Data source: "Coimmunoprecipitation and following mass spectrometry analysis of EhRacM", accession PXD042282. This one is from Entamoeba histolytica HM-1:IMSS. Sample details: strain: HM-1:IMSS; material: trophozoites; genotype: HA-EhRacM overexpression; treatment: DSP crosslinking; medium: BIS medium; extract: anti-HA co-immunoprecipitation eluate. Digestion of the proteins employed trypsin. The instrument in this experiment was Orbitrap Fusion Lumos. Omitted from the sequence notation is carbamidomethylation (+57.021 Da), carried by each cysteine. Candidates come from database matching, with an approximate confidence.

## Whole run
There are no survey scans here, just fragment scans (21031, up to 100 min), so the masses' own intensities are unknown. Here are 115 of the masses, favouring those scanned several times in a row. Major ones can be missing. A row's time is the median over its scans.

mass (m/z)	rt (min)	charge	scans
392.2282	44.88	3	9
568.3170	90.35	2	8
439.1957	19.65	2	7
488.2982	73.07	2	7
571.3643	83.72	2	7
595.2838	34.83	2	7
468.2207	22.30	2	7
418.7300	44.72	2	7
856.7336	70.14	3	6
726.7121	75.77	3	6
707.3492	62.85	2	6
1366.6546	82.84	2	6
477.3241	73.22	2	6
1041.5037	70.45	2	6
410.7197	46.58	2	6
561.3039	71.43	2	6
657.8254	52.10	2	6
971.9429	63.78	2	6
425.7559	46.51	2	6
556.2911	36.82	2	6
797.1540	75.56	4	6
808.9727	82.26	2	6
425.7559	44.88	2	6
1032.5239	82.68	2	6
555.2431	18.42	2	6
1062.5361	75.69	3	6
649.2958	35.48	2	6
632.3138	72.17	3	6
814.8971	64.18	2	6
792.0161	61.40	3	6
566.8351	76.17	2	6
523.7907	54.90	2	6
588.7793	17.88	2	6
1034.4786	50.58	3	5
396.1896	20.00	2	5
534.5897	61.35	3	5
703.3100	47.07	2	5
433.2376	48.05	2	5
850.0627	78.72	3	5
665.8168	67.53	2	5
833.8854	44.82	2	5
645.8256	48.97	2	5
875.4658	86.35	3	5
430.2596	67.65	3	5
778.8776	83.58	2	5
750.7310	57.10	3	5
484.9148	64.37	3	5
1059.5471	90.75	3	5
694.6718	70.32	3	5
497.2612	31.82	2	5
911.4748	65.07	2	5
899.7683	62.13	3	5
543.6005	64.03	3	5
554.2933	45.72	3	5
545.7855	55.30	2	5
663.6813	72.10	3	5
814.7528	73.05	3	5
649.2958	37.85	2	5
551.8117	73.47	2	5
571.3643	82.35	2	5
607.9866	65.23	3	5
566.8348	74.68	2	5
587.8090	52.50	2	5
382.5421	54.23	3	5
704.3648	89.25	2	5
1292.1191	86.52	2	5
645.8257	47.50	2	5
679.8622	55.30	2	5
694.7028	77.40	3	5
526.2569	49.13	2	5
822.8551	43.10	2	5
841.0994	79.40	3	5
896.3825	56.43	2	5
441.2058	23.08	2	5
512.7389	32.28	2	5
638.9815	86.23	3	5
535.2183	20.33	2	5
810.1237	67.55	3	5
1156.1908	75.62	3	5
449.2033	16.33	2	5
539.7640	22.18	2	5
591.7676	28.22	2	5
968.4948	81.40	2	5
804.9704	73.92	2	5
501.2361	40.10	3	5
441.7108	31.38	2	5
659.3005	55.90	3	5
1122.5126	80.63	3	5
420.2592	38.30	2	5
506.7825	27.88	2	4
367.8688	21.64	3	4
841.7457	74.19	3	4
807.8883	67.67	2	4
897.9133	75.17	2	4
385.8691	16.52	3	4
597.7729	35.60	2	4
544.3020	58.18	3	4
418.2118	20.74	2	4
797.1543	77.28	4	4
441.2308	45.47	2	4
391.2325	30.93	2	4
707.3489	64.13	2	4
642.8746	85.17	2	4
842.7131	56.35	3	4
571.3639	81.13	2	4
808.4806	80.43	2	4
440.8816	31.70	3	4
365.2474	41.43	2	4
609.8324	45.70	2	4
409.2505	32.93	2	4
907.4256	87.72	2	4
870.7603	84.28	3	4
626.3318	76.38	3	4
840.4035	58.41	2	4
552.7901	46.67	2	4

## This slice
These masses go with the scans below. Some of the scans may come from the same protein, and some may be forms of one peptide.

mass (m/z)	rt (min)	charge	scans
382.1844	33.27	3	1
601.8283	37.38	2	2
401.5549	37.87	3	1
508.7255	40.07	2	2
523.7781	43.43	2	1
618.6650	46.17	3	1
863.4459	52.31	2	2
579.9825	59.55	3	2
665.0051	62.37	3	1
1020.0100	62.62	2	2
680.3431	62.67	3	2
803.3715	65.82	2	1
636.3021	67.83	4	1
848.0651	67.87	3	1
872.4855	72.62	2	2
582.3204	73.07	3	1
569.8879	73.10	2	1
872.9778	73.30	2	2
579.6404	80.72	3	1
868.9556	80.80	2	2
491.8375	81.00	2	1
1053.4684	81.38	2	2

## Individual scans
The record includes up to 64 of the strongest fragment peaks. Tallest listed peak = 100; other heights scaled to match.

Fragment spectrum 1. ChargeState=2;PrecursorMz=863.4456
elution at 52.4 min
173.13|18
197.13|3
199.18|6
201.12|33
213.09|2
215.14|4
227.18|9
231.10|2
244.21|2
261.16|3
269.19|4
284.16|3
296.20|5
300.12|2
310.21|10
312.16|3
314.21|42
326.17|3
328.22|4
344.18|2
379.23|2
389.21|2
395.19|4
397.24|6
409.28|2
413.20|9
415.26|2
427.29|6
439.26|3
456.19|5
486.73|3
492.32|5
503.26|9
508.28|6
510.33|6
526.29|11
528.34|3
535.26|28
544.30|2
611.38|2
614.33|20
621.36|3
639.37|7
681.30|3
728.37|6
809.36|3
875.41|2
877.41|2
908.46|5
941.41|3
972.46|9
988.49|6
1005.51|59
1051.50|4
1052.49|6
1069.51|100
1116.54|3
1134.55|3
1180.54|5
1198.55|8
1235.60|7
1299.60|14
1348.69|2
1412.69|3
Match: SILLTEPPM(+15.99)NPQQNK, secure
Explained peaks: 173.13 a2, 197.13 internal LT-18, 199.18 internal IL-28, 201.12 b2, 213.09 internal TE-18, 215.14 internal LT, 227.18 internal IL, 231.10 internal TE, 261.16 y2, 296.20 b3-18, 310.21 internal LLT-18, 314.21 b3, 326.17 internal LTE-18, 328.22 internal LLT, 344.18 internal LTE, 389.21 y3, 409.28 b4-18, 427.29 b4, 456.19 internal PPM(+15.99)N, 486.73 y8^2+, 503.26 y9-64^2+, 510.33 b5-18, 528.34 b5, 535.26 y9^2+, 614.33 y5, 639.37 b6-18, 681.30 internal PPM(+15.99)NPQ, 728.37 y6, 875.41 y7, 908.46 y8-64, 972.46 y8, 1005.51 y9-64, 1052.49 y9-17, 1069.51 y9, 1134.55 y10-64, 1180.54 y10-18, 1198.55 y10, 1235.60 y11-64, 1299.60 y11, 1348.69 y12-64, 1412.69 y12

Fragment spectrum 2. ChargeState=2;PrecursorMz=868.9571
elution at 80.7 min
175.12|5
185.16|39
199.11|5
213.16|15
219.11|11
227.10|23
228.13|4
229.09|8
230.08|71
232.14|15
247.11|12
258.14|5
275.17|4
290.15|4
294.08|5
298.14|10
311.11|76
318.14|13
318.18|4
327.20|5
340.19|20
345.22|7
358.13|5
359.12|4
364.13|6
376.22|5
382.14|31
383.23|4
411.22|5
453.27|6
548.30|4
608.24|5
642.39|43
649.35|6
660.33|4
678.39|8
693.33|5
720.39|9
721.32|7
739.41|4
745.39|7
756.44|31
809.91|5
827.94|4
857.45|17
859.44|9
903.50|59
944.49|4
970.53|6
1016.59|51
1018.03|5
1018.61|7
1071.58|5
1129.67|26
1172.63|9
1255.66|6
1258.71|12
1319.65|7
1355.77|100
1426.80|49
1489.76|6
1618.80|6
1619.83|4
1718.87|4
Match: YM(+15.99)APEILFNPSLIGR, secure
Explained peaks: 175.12 y1, 199.11 internal PE-28, 227.10 internal PE, 232.14 y2, 247.11 b2-64, 298.14 internal APE, 311.11 b2, 318.14 b3-64, 340.19 internal PEI, 345.22 y3, 364.13 b3-18, 382.14 b3, 411.22 internal APEI, 453.27 internal PEIL, 608.24 b5, 642.39 y6, 678.39 y12^2+, 693.33 a6, 721.32 b6, 739.41 y7-17, 756.44 y7, 903.50 y8, 1016.59 y9, 1129.67 y10, 1258.71 y11, 1355.77 y12, 1426.80 y13
Likely co-fragmented peptide: VINNEFGIVEGLM(+15.99)TTIHATTATQK, charge 3, m/z 868.78; its peaks: 213.16 b2, 275.17 y2, 327.20 b3, 376.22 y3, 548.30 y5, 649.35 y6, 720.39 y7, 857.45 y8, 970.53 y9, 1071.58 y10, 1172.63 y11, 1489.76 y14, 1618.80 y15

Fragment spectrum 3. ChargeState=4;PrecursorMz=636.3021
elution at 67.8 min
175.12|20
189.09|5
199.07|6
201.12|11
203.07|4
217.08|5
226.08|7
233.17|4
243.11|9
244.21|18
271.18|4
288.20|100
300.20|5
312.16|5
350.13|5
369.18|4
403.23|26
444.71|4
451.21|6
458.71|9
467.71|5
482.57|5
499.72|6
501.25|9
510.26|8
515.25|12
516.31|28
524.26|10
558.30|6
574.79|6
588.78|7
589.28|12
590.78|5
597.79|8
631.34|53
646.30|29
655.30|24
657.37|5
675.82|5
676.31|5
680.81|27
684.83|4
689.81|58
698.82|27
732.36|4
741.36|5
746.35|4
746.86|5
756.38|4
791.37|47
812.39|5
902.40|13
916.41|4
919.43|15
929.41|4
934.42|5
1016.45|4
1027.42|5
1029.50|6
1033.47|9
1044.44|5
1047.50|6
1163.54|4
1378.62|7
Match: ESLGIHHCLFDSINQCDLDLR, secure
Explained peaks: 175.12 y1, 189.09 a2, 199.07 b2-18, 201.12 internal SL, 203.07 internal DS, 217.08 b2, 243.11 internal NQ, 271.18 y2-17, 288.20 y2, 312.16 b3-18, 350.13 internal FDS, 369.18 b4-18, 403.23 y3, 451.21 y7-18^2+, 458.71 b8-18^2+, 467.71 b8^2+, 515.25 b9-18^2+, 516.31 y4, 524.26 b9^2+, 588.78 b10-18^2+, 597.79 b10^2+, 631.34 y5, 646.30 b11-18^2+, 655.30 b11^2+, 689.81 b12-18^2+, 698.82 b12^2+, 746.35 b13-18^2+, 746.86 b13-18^2+ isotope, 756.38 b7-18, 791.37 y6, 812.39 b14^2+, 902.40 y7-17, 916.41 b8-18, 919.43 y7, 934.42 b8, 1016.45 y8-17, 1029.50 b9-18, 1033.47 y8, 1047.50 b9, 1378.62 b12-18

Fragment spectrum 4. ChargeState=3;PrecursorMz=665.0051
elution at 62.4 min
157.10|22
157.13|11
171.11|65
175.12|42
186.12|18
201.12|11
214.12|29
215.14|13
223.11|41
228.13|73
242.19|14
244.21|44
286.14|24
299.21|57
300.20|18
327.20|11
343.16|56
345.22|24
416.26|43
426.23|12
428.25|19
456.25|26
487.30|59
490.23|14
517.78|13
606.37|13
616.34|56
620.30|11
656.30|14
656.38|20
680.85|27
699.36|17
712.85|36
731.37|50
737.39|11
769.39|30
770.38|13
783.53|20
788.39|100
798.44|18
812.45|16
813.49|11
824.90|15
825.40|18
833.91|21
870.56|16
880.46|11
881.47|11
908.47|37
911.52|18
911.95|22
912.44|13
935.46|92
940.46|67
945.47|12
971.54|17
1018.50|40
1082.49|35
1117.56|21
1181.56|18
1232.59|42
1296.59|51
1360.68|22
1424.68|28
Match: IGGVEIKDVM(+15.99)FGDEAAAVR, secure
Explained peaks: 157.10 internal GV, 171.11 b2, 175.12 y1, 214.12 internal GGV, 228.13 b3, 242.19 internal IK, 286.14 internal GVE, 299.21 a4, 327.20 b4, 343.16 internal GGVE, 345.22 y3, 416.26 y4, 428.25 a5, 456.25 b5, 487.30 y5, 490.23 internal KDVM(+15.99), 616.34 y6, 680.85 y13-64^2+, 712.85 y13^2+, 731.37 y7, 737.39 y14-64^2+, 769.39 y14^2+, 770.38 y8-18, 788.39 y8, 812.45 b8, 824.90 b16^2+, 825.40 y15-17^2+, 833.91 y15^2+, 908.47 y18-64^2+, 911.52 b9, 911.95 y17^2+, 935.46 y9, 940.46 y18^2+, 1018.50 y10-64, 1082.49 y10, 1117.56 y11-64, 1181.56 y11, 1232.59 y12-64, 1296.59 y12, 1360.68 y13-64, 1424.68 y13

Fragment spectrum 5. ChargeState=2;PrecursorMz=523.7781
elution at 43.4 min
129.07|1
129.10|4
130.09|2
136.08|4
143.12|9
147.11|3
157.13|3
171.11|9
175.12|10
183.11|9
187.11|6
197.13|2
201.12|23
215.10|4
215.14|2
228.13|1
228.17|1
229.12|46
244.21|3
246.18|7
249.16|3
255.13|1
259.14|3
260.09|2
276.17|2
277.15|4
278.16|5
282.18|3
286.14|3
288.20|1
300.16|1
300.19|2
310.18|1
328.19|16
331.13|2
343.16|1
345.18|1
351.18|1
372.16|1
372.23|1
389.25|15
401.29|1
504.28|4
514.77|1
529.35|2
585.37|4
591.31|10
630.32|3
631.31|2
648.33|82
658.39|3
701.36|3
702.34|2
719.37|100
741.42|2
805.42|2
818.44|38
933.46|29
Match: LDVAGSDITR, secure
Explained peaks: 129.07 internal AG, 143.12 internal VA-28, 171.11 internal VA, 175.12 y1, 187.11 internal DV-28, 197.13 internal IT-18, 201.12 a2, 215.10 internal DV, 215.14 internal IT, 228.13 internal VAG, 229.12 b2, 259.14 y2-17, 260.09 internal GSD, 276.17 y2, 286.14 internal DVA, 300.19 a3, 310.18 b3-18, 328.19 b3, 331.13 internal AGSD, 343.16 internal DVAG, 351.18 y7-18^2+, 372.23 y3-17, 389.25 y3, 504.28 y4, 514.77 precursor-18^2+, 591.31 y5, 630.32 y6-18, 631.31 y6-17, 648.33 y6, 701.36 y7-18, 702.34 y7-17, 719.37 y7, 818.44 y8, 933.46 y9

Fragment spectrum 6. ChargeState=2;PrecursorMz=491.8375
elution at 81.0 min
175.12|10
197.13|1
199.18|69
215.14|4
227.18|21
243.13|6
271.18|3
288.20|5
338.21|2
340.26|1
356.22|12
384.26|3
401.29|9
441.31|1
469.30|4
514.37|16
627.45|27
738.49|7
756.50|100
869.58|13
Match: LIELLLIR, secure
Explained peaks: 175.12 y1, 199.18 a2, 215.14 internal IE-28, 227.18 b2, 243.13 internal IE, 271.18 y2-17, 288.20 y2, 338.21 b3-18, 340.26 internal LLL, 356.22 b3, 384.26 y3-17, 401.29 y3, 441.31 a4, 469.30 b4, 514.37 y4, 627.45 y5, 738.49 y6-18, 756.50 y6, 869.58 y7

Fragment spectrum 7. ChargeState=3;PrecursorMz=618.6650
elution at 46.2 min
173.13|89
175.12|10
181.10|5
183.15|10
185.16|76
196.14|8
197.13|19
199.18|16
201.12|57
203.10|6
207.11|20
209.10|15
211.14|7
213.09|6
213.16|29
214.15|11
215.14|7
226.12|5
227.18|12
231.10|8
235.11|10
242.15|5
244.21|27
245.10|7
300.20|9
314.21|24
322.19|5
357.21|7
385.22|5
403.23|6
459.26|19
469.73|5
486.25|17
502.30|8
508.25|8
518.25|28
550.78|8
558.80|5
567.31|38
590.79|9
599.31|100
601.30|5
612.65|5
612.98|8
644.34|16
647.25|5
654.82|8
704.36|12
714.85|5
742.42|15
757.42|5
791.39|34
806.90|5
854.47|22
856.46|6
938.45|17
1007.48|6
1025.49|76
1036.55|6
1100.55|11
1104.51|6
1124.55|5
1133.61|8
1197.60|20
Against scan 1, this peptide measures about 128.10 Da heavier. Shared peaks include scan 1's b2 and b3. Shifted by that mass, divided by the ion's charge: that scan's y5 to 742.42 (y6 here), y6 to 856.46 (y7 here), y8 to 1100.55 (y9 here), y8^2+ to 550.78 (y9^2+ here), y9 to 1197.60 (y10 here).
Match: SILLTEPPM(+15.99)NPQQNKK, probable
Explained peaks: 173.13 a2, 201.12 b2, 314.21 b3, 550.78 y9^2+, 567.31 y10-64^2+, 590.79 y10-17^2+, 599.31 y10^2+, 654.82 y11-18^2+, 742.42 y6, 856.46 y7, 1036.55 y9-64, 1100.55 y9, 1133.61 y10-64, 1197.60 y10

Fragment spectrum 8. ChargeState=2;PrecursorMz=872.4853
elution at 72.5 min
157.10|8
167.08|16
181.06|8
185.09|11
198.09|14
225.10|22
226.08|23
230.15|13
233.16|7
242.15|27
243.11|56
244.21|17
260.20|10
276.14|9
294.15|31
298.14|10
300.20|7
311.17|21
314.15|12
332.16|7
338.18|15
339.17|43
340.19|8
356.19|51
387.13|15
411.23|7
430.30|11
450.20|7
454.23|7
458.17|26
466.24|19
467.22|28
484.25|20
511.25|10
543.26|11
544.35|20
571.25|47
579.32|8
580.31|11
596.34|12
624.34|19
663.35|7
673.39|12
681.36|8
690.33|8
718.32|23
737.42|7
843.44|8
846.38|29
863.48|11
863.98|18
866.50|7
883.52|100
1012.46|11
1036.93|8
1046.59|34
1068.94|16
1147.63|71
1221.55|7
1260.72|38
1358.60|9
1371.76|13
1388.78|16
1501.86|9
Match: QNLQITYPLENGIIK, secure
Explained peaks: 225.10 b2-18, 226.08 b2-17, 242.15 internal LQ, 243.11 b2, 260.20 y2, 338.18 b3-18, 339.17 b3-17, 340.19 internal PLE, 356.19 b3, 430.30 y4, 454.23 internal PLEN, 466.24 b4-18, 467.22 b4-17, 484.25 b4, 511.25 internal PLENG, 544.35 y5, 579.32 b5-18, 580.31 b5-17, 624.34 internal PLENGI, 673.39 y6, 681.36 b6-17, 843.44 b7-18, 863.48 precursor-18^2+, 863.98 precursor-18^2+ isotope, 866.50 y8-17, 883.52 y8, 1046.59 y9, 1147.63 y10, 1260.72 y11, 1371.76 y12-17, 1388.78 y12, 1501.86 y13

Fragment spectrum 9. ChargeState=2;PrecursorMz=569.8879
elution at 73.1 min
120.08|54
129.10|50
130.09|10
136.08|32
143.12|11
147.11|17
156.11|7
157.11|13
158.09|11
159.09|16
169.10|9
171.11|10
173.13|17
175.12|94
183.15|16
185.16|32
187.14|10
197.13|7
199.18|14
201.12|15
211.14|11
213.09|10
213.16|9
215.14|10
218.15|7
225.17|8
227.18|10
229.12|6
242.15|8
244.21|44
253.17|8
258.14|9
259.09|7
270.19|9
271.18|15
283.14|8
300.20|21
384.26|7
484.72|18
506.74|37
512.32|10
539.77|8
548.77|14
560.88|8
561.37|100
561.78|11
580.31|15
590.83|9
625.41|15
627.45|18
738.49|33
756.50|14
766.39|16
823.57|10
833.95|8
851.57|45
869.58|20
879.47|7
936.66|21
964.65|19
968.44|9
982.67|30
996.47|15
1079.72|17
Relative to scan 6, this peptide measures about 156.10 Da heavier. The peaks in common include that scan's y1, y5, y6 and y7. Moved by the same mass: that scan's b3 to 512.32 (b4 here), b4 to 625.41 (b5 here).
Match: RLIELLLIR, secure
Explained peaks: 157.11 y1-18, 158.09 y1-17, 175.12 y1, 253.17 b2-17, 270.19 b2, 271.18 y2-17, 384.26 y3-17, 512.32 b4, 560.88 precursor-18^2+, 561.37 precursor-17^2+, 625.41 b5, 627.45 y5, 738.49 b6, 756.50 y6, 823.57 a7, 851.57 b7, 869.58 y7, 936.66 a8, 964.65 b8, 982.67 y8

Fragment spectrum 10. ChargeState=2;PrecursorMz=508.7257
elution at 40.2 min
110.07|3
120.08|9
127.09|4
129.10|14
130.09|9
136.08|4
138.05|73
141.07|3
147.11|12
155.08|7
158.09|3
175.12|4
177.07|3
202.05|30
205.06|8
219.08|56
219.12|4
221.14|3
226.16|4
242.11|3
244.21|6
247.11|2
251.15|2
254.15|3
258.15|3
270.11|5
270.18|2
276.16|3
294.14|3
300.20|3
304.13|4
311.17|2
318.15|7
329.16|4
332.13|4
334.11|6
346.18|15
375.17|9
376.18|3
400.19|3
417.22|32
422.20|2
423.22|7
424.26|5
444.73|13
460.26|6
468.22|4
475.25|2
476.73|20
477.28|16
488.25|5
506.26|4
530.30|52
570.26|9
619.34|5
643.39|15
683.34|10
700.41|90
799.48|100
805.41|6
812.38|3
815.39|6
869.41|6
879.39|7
Match: M(+15.99)GEIM(+15.99)FEK, probable
Explained peaks: 120.08 immonium F, 129.10 y1-18, 130.09 y1-17, 141.07 b2-64, 147.11 y1, 177.07 a2, 205.06 b2, 258.15 y2-18, 270.11 b3-64, 276.16 y2, 334.11 b3, 423.22 y3, 476.73 precursor-64^2+, 506.26 y4-64, 570.26 y4, 619.34 y5-64, 683.34 y5, 805.41 y7-64, 812.38 y6, 869.41 y7
Likely co-fragmented peptide: AM(+15.99)VGIIAGGGR, charge 2, m/z 509.28; its peaks: 175.12 y1, 219.08 b2, 318.15 b3, 346.18 y4, 375.17 b4, 417.22 y5, 488.25 b5, 530.30 y6, 643.39 y7, 700.41 y8, 799.48 y9

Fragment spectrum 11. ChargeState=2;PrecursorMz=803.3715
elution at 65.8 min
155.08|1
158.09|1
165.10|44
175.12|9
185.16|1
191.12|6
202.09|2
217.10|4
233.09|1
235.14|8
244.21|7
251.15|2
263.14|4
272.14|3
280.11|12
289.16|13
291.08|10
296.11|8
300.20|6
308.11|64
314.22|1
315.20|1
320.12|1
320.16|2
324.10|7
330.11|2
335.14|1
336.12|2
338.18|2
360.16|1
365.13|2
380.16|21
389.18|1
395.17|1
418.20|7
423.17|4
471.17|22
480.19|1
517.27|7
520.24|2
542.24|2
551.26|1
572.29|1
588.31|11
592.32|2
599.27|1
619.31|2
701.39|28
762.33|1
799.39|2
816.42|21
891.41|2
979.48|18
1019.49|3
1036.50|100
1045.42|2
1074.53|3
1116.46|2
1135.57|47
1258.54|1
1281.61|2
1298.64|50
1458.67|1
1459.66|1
Match: FCYVGYDLAVENR, secure
Explained peaks: 158.09 y1-17, 175.12 y1, 235.14 internal YV-28, 263.14 internal YV, 272.14 y2-17, 280.11 a2, 289.16 y2, 296.11 internal CY-28, 308.11 b2, 320.16 internal YVG, 324.10 internal CY, 336.12 internal GYD, 418.20 y3, 423.17 internal CYV, 471.17 b3, 480.19 internal CYVG, 517.27 y4, 588.31 y5, 701.39 y6, 799.39 y7-17, 816.42 y7, 979.48 y8, 1019.49 y9-17, 1036.50 y9, 1135.57 y10, 1281.61 y11-17, 1298.64 y11, 1458.67 y12, 1459.66 y12 isotope

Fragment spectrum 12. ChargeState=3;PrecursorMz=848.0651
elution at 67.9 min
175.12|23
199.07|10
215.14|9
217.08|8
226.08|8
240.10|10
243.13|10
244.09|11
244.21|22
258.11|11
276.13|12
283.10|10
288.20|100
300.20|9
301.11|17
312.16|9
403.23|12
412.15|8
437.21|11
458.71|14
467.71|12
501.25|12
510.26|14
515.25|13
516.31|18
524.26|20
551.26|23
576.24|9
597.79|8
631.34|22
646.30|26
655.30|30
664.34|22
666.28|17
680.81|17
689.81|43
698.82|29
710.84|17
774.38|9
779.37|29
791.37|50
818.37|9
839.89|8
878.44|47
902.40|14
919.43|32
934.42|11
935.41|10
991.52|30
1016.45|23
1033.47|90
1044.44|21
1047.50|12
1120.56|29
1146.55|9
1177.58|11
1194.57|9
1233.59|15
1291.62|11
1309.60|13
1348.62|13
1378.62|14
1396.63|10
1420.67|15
Same neutral mass as scan 3, at another charge and at about the same time. Shared peaks include scan 3's y1, y2, y3, y4, y5, y6, y7 and y8.
Match: ESLGIHHCLFDSINQCDLDLR, secure
Explained peaks: 175.12 y1, 199.07 b2-18, 217.08 b2, 288.20 y2, 312.16 b3-18, 403.23 y3, 458.71 b8-18^2+, 467.71 b8^2+, 515.25 b9-18^2+, 516.31 y4, 524.26 b9^2+, 597.79 b10^2+, 631.34 y5, 646.30 b11-18^2+, 655.30 b11^2+, 689.81 b12-18^2+, 698.82 b12^2+, 791.37 y6, 902.40 y7-17, 919.43 y7, 934.42 b8, 1016.45 y8-17, 1033.47 y8, 1047.50 b9, 1146.55 y9, 1194.57 b10, 1233.59 y10, 1309.60 b11, 1348.62 y11, 1378.62 b12-18, 1396.63 b12

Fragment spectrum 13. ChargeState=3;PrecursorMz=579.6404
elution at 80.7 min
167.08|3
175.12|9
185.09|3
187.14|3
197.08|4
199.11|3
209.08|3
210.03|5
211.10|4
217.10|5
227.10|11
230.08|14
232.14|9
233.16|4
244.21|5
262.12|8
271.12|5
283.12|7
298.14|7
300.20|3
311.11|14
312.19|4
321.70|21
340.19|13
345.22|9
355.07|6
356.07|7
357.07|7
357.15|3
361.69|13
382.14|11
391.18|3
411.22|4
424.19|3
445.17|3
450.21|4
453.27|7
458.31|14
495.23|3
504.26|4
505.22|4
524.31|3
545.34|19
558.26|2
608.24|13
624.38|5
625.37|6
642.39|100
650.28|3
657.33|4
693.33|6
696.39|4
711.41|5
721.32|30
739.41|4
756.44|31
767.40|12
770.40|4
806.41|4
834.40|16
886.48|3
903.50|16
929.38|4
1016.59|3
The same neutral mass as scan 2, at another charge and at about the same time. The peaks in common include scan 2's b6, y1, y2, y3, y6, y7, y8 and y9.
Match: YM(+15.99)APEILFNPSLIGR, secure
Explained peaks: 167.08 internal PS-18, 175.12 y1, 185.09 internal PS, 199.11 internal PE-28, 227.10 internal PE, 232.14 y2, 262.12 internal FN, 298.14 internal APE, 311.11 b2, 321.70 y6^2+, 340.19 internal PEI, 345.22 y3, 382.14 b3, 411.22 internal APEI, 445.17 internal M(+15.99)APE, 453.27 internal PEIL, 458.31 y4, 545.34 y5, 608.24 b5, 624.38 y6-18, 625.37 y6-17, 642.39 y6, 657.33 b6-64, 693.33 a6, 721.32 b6, 739.41 y7-17, 756.44 y7, 770.40 b7-64, 806.41 a7, 834.40 b7, 886.48 y8-17, 903.50 y8, 1016.59 y9

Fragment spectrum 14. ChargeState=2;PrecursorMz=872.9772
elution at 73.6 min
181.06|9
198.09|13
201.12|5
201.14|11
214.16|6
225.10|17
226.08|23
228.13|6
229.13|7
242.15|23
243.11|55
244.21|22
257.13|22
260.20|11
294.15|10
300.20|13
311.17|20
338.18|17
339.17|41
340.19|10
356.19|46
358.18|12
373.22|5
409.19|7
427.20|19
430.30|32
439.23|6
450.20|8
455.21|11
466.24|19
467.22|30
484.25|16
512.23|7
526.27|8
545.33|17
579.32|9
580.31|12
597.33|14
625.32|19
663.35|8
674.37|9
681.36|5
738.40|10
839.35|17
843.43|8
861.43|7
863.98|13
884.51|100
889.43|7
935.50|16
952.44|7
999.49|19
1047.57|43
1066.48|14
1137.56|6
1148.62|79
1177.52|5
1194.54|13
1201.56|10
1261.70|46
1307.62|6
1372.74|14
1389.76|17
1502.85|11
Relative to scan 8, this peptide measures about 0.98 Da heavier. The peaks in common include that scan's b2, b3, b4, y2 and y4. Shifted by that mass: that scan's y5 to 545.33, y6 to 674.37, y8 to 884.51, y9 to 1047.57, y10 to 1148.62.
Match: QNLQITYPLEN(+0.98)GIIK, secure
Explained peaks: 214.16 internal LQ-28, 225.10 b2-18, 226.08 b2-17, 228.13 internal NL, 242.15 internal LQ, 243.11 b2, 260.20 y2, 338.18 b3-18, 339.17 b3-17, 340.19 internal PLE, 356.19 b3, 430.30 y4, 455.21 internal PLEN(+0.98), 466.24 b4-18, 467.22 b4-17, 484.25 b4, 512.23 internal PLEN(+0.98)G, 545.33 y5, 579.32 b5-18, 580.31 b5-17, 625.32 internal PLEN(+0.98)GI, 674.37 y6, 681.36 b6-17, 843.43 b7-18, 863.98 precursor-18^2+, 884.51 y8, 1047.57 y9, 1148.62 y10, 1261.70 y11, 1372.74 y12-17, 1389.76 y12, 1502.85 y13

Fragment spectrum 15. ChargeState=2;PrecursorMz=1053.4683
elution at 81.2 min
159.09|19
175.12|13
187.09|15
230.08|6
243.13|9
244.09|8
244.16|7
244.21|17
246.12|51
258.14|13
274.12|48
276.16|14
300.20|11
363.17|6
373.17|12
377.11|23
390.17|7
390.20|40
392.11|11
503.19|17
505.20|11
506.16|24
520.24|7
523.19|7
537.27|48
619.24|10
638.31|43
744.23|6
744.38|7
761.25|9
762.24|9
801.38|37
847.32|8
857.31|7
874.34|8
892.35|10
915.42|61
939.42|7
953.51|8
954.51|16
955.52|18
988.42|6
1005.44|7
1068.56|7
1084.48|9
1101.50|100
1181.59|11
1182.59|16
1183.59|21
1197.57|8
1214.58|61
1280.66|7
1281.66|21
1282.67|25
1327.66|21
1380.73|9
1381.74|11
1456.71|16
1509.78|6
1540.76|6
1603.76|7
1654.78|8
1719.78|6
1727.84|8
Match: SWNDM(+15.99)ELLWNYTFNEK, secure
Explained peaks: 159.09 immonium W, 230.08 internal ND, 243.13 internal EL, 244.09 internal NE, 246.12 a2, 258.14 y2-18, 274.12 b2, 276.16 y2, 363.17 internal TFN, 373.17 y3-17, 377.11 internal NDM(+15.99), 390.17 internal M(+15.99)EL, 390.20 y3, 392.11 internal DM(+15.99)E, 503.19 b4, 505.20 internal DM(+15.99)EL, 506.16 internal NDM(+15.99)E, 520.24 y4-17, 537.27 y4, 638.31 y5, 761.25 b6-18, 762.24 b6-17, 801.38 y6, 874.34 b7-18, 892.35 b7, 915.42 y7, 988.42 b8-17, 1005.44 b8, 1084.48 y8-17, 1101.50 y8, 1197.57 y9-17, 1214.58 y9, 1327.66 y10, 1456.71 y11, 1603.76 y12, 1654.78 y13-64

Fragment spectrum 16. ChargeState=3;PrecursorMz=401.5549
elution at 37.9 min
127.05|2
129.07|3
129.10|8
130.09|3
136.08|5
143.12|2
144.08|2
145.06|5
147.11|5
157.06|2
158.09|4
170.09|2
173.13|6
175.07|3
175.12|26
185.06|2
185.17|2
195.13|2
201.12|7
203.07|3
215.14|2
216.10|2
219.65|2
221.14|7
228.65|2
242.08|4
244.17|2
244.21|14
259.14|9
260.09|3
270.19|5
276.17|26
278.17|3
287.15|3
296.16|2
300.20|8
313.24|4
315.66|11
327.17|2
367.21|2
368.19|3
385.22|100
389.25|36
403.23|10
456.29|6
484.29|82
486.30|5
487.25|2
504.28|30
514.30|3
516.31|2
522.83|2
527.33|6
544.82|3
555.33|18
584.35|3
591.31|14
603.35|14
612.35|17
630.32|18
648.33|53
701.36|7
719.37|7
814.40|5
Against scan 5, this peptide measures about 156.10 Da heavier. The peaks in common include scan 5's y1, y2, y3, y4, y5, y6 and y7. Moved by the same mass: scan 5's b2 to 385.22 (b3 here), b3 to 484.29 (b4 here).
Match: RLDVAGSDITR, secure
Explained peaks: 127.05 internal GS-18, 129.07 internal AG, 145.06 internal GS, 158.09 y1-17, 175.07 internal SD-28, 175.12 y1, 185.06 internal SD-18, 195.13 y3^2+, 203.07 internal SD, 215.14 internal IT, 216.10 internal AGS, 242.08 internal GSD-18, 259.14 y2-17, 260.09 internal GSD, 270.19 b2, 276.17 y2, 278.17 b5^2+, 287.15 y5-18^2+, 296.16 y5^2+, 315.66 y6-18^2+, 367.21 b3-18, 368.19 b3-17, 385.22 b3, 389.25 y3, 456.29 a4, 484.29 b4, 487.25 y4-17, 504.28 y4, 527.33 a5, 555.33 b5, 584.35 a6, 591.31 y5, 612.35 b6, 630.32 y6-18, 648.33 y6, 701.36 y7-18, 719.37 y7, 814.40 b8

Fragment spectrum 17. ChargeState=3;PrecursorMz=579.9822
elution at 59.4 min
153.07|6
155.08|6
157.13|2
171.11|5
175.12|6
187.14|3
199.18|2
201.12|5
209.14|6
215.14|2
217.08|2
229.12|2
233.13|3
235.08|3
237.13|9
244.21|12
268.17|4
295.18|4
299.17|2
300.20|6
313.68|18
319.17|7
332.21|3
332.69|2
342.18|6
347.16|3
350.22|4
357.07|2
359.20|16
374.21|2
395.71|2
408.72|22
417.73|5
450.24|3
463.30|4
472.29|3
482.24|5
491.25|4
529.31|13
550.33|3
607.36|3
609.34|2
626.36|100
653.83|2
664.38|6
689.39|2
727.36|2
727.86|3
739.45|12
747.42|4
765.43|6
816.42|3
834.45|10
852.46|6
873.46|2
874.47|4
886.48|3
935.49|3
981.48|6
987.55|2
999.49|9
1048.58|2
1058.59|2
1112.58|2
Match: HVLLSGGTSM(+15.99)LPGLPSR, secure
Explained peaks: 155.08 internal PG, 171.11 internal GL, 175.12 y1, 201.12 internal LS, 209.14 a2, 235.08 internal SM(+15.99), 237.13 b2, 268.17 internal LPG, 295.18 b6-18^2+, 313.68 y6^2+, 332.21 b3-18, 332.69 b7^2+, 342.18 y3-17, 350.22 b3, 359.20 y3, 374.21 b8-18^2+, 417.73 b9-18^2+, 463.30 b4, 472.29 y4, 491.25 b10-18^2+, 529.31 y5, 550.33 b5, 607.36 b6, 609.34 y6-17, 626.36 y6, 664.38 b7, 739.45 y7, 747.42 b8-18, 765.43 b8, 834.45 b9-18, 852.46 b9, 886.48 y8, 935.49 b10-64, 981.48 b10-18, 999.49 b10, 1048.58 b11-64, 1112.58 b11

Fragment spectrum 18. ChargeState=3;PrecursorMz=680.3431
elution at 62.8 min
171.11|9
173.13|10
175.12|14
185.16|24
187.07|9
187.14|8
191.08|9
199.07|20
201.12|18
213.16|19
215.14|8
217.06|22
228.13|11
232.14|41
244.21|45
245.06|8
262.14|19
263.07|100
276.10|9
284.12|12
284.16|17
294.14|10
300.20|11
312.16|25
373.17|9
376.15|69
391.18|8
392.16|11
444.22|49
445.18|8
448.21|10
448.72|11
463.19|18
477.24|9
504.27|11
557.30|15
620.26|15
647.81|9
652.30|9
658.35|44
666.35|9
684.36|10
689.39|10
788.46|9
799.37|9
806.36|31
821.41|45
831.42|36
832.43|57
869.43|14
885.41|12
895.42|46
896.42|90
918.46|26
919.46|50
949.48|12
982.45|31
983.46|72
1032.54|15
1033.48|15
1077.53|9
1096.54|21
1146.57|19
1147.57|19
Match: LGTETTVLM(+15.99)QQYTLPDGR, secure
Explained peaks: 171.11 b2, 175.12 y1, 232.14 y2, 444.22 y4, 557.30 y5, 658.35 y6, 684.36 b7-18, 821.41 y7, 949.48 y8, 1077.53 y9
Likely co-fragmented peptide: M(+15.99)DLSPFM(+15.99)LEDK, charge 2, m/z 679.30; its peaks: 262.14 y2, 263.07 b2, 376.15 b3, 391.18 y3, 463.19 b4, 504.27 y4, 895.42 y7, 982.45 y8

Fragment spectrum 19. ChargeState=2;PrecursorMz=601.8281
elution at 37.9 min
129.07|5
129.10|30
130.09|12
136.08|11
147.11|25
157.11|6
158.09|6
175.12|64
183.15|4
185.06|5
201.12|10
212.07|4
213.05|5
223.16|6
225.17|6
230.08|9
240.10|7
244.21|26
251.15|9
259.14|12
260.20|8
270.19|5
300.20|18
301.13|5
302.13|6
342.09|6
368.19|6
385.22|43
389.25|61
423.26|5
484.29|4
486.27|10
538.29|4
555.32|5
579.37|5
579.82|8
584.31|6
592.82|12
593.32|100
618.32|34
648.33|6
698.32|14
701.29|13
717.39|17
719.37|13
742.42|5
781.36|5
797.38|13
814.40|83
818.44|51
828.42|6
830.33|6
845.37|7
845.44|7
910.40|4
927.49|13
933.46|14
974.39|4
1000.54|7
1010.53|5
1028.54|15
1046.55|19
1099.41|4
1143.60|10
Same neutral mass as scan 16, at another charge and at about the same time. Recurring here: scan 16's b3, b4, b5, b8, y1, y3, y6 and y7.
Match: RLDVAGSDITR, secure
Explained peaks: 129.07 internal AG, 157.11 y1-18, 158.09 y1-17, 175.12 y1, 259.14 y2-17, 270.19 b2, 368.19 b3-17, 385.22 b3, 389.25 y3, 484.29 b4, 486.27 y4-18, 555.32 b5, 592.82 precursor-18^2+, 593.32 precursor-17^2+, 648.33 y6, 719.37 y7, 797.38 b8-17, 814.40 b8, 818.44 y8, 927.49 b9, 933.46 y9, 1000.54 a10, 1010.53 b10-18, 1028.54 b10, 1046.55 y10

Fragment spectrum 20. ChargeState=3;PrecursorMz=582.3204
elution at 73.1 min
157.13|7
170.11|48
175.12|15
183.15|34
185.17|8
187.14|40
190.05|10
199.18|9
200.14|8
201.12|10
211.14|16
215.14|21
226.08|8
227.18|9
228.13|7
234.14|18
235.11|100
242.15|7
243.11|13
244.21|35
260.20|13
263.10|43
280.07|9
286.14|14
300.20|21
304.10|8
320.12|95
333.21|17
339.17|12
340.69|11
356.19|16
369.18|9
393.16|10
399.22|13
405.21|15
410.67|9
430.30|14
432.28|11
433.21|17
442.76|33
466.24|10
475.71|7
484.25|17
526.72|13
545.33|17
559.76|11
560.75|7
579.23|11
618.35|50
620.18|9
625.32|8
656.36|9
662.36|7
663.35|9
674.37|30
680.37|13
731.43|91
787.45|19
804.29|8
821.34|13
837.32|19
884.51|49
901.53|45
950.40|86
The same neutral mass as scan 14, in a different charge state. Shared peaks include that scan's b2, b3, b4, y2, y4, y5, y6 and y8.
Match: QNLQITYPLEN(+0.98)GIIK, secure
Explained peaks: 187.14 y3^2+, 226.08 b2-17, 243.11 b2, 260.20 y2, 286.14 internal N(+0.98)GI, 339.17 b3-17, 356.19 b3, 399.22 internal N(+0.98)GII, 430.30 y4, 442.76 y8^2+, 466.24 b4-18, 484.25 b4, 545.33 y5, 625.32 internal PLEN(+0.98)GI, 656.36 y6-18, 674.37 y6, 680.37 b6-18, 787.45 y7, 884.51 y8

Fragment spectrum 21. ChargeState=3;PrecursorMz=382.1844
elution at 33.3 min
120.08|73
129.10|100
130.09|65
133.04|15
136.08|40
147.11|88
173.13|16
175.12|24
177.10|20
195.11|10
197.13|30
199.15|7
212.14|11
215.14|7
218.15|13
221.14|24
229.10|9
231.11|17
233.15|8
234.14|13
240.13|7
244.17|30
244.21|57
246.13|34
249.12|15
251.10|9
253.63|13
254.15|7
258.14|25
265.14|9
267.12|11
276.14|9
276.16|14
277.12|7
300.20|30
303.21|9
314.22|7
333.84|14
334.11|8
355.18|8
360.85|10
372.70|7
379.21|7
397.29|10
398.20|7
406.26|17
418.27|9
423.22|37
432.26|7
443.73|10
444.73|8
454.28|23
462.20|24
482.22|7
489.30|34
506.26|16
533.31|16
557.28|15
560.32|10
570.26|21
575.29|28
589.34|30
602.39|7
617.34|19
Relative to scan 10, this peptide measures about 128.09 Da heavier. Shared peaks include that scan's y1, y2, y3 and y4. Moved by the same mass: that scan's b3 to 462.20 (b4 here).
Match: KM(+15.99)GEIM(+15.99)FEK, secure
Explained peaks: 120.08 immonium F, 129.10 y1-18, 130.09 y1-17, 147.11 y1, 212.14 b2-64, 258.14 y2-18, 276.14 b2, 276.16 y2, 277.12 y4-17^2+, 334.11 internal M(+15.99)GE, 360.85 precursor-64^3+, 398.20 b4-64, 423.22 y3, 462.20 b4, 506.26 y4-64, 557.28 b5-18, 570.26 y4, 575.29 b5

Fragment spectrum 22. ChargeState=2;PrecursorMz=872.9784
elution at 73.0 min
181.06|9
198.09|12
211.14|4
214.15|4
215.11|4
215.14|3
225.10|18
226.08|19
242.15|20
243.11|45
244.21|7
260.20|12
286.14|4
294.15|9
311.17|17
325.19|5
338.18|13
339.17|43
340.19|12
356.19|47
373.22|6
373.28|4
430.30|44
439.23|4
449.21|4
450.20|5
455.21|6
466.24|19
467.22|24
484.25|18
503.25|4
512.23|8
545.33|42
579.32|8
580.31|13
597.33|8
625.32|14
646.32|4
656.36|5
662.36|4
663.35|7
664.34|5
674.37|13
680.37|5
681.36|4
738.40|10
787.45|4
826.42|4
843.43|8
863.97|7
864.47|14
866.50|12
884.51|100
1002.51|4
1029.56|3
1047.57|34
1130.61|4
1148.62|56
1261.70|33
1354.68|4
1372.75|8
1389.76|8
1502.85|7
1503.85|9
Same precursor as scan 14. Recurring here: scan 14's y5, y6, y8, y9, y10, y11, y12 and y13.
Match: QNLQITYPLEN(+0.98)GIIK, secure
Explained peaks: 211.14 internal PL, 214.15 internal LQ-28, 215.11 a2, 215.14 internal IT, 225.10 b2-18, 226.08 b2-17, 242.15 internal LQ, 243.11 b2, 260.20 y2, 286.14 internal N(+0.98)GI, 338.18 b3-18, 339.17 b3-17, 340.19 internal PLE, 356.19 b3, 373.28 y3, 430.30 y4, 455.21 internal PLEN(+0.98), 466.24 b4-18, 467.22 b4-17, 484.25 b4, 503.25 internal YPLE, 512.23 internal PLEN(+0.98)G, 545.33 y5, 579.32 b5-18, 580.31 b5-17, 597.33 b5, 625.32 internal PLEN(+0.98)GI, 656.36 y6-18, 674.37 y6, 680.37 b6-18, 681.36 b6-17, 787.45 y7, 843.43 b7-18, 863.97 precursor-18^2+, 864.47 precursor-17^2+, 866.50 y8-18, 884.51 y8, 1029.56 y9-18, 1047.57 y9, 1130.61 y10-18, 1148.62 y10, 1261.70 y11, 1389.76 y12, 1502.85 y13, 1503.85 y13 isotope

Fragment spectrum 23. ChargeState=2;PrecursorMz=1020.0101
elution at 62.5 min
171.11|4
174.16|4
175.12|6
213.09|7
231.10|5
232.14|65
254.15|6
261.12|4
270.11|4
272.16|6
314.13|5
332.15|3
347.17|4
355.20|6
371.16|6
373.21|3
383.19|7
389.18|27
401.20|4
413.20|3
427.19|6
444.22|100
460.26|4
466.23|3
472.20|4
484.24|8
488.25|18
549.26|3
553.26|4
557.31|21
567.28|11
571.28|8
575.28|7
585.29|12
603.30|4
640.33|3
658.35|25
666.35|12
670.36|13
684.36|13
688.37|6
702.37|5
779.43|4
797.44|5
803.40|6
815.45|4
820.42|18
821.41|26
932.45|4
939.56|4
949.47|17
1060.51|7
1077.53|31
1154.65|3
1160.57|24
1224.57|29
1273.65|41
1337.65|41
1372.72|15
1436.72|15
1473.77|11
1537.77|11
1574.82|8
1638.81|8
Same neutral mass as scan 18, in a different charge state and at about the same time. Recurring here: that scan's y1, y2, y4, y5, y6, y7, y8 and y9.
Match: LGTETTVLM(+15.99)QQYTLPDGR, secure
Explained peaks: 171.11 b2, 175.12 y1, 213.09 internal PD, 231.10 internal TE, 232.14 y2, 254.15 b3-18, 261.12 internal LM(+15.99), 270.11 internal PDG, 272.16 b3, 314.13 internal TET-18, 332.15 internal TET, 347.17 y3, 373.21 a4, 383.19 b4-18, 389.18 internal LM(+15.99)Q, 401.20 b4, 427.19 y4-17, 444.22 y4, 484.24 b5-18, 488.25 internal VLM(+15.99)Q, 557.31 y5, 585.29 b6-18, 603.30 b6, 658.35 y6, 684.36 b7-18, 702.37 b7, 797.44 b8-18, 803.40 y7-18, 815.45 b8, 821.41 y7, 932.45 y8-17, 949.47 y8, 1060.51 y9-17, 1077.53 y9, 1160.57 y10-64, 1224.57 y10, 1273.65 y11-64, 1337.65 y11, 1372.72 y12-64, 1436.72 y12, 1473.77 y13-64, 1537.77 y13, 1574.82 y14-64, 1638.81 y14

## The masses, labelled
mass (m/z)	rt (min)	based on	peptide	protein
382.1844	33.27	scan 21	KM(+15.99)GEIM(+15.99)FEK	Actin-related protein 2 (C4M5I6)
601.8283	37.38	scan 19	RLDVAGSDITR	Actin-related protein 2 (C4M5I6)
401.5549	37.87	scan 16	RLDVAGSDITR	Actin-related protein 2 (C4M5I6)
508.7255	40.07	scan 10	M(+15.99)GEIM(+15.99)FEK	Actin-related protein 2 (C4M5I6)
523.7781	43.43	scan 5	LDVAGSDITR	Actin-related protein 2 (C4M5I6)
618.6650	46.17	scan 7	SILLTEPPM(+15.99)NPQQNKK	Actin-related protein 2 (C4M5I6)
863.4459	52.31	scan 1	SILLTEPPM(+15.99)NPQQNK	Actin-related protein 2 (C4M5I6)
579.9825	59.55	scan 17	HVLLSGGTSM(+15.99)LPGLPSR	Actin-related protein 2 (C4M5I6)
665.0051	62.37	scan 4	IGGVEIKDVM(+15.99)FGDEAAAVR	Actin-related protein 2 (C4M5I6)
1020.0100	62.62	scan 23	LGTETTVLM(+15.99)QQYTLPDGR	Actin-related protein 2 (C4M5I6)
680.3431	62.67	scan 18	LGTETTVLM(+15.99)QQYTLPDGR	Actin-related protein 2 (C4M5I6)
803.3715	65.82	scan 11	FCYVGYDLAVENR	Actin-related protein 2 (C4M5I6)
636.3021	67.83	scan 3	ESLGIHHCLFDSINQCDLDLR	Actin-related protein 2 (C4M5I6)
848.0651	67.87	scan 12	ESLGIHHCLFDSINQCDLDLR	Actin-related protein 2 (C4M5I6)
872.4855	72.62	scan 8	QNLQITYPLENGIIK	Actin-related protein 2 (C4M5I6)
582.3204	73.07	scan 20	QNLQITYPLEN(+0.98)GIIK	Actin-related protein 2 (C4M5I6)
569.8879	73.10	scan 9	RLIELLLIR	Actin-related protein 2 (C4M5I6)
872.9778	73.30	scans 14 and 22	QNLQITYPLEN(+0.98)GIIK	Actin-related protein 2 (C4M5I6)
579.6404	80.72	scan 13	YM(+15.99)APEILFNPSLIGR	Actin-related protein 2 (C4M5I6)
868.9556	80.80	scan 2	YM(+15.99)APEILFNPSLIGR	Actin-related protein 2 (C4M5I6)
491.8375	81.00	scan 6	LIELLLIR	Actin-related protein 2 (C4M5I6)
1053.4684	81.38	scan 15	SWNDM(+15.99)ELLWNYTFNEK	Actin-related protein 2 (C4M5I6)

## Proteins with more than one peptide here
- Scans 1, 2, 3, 4, 5, 6, 7, 8, 9, 10, 11, 12, 13, 14, 15, 16, 17, 18, 19, 20, 21, 22 and 23: 16 peptides of Actin-related protein 2 (EHI_111050, C4M5I6). These scans cover residues 42-91, 100-124, 174-193, 213-243, 252-287 and 293-309 of its 401 residues.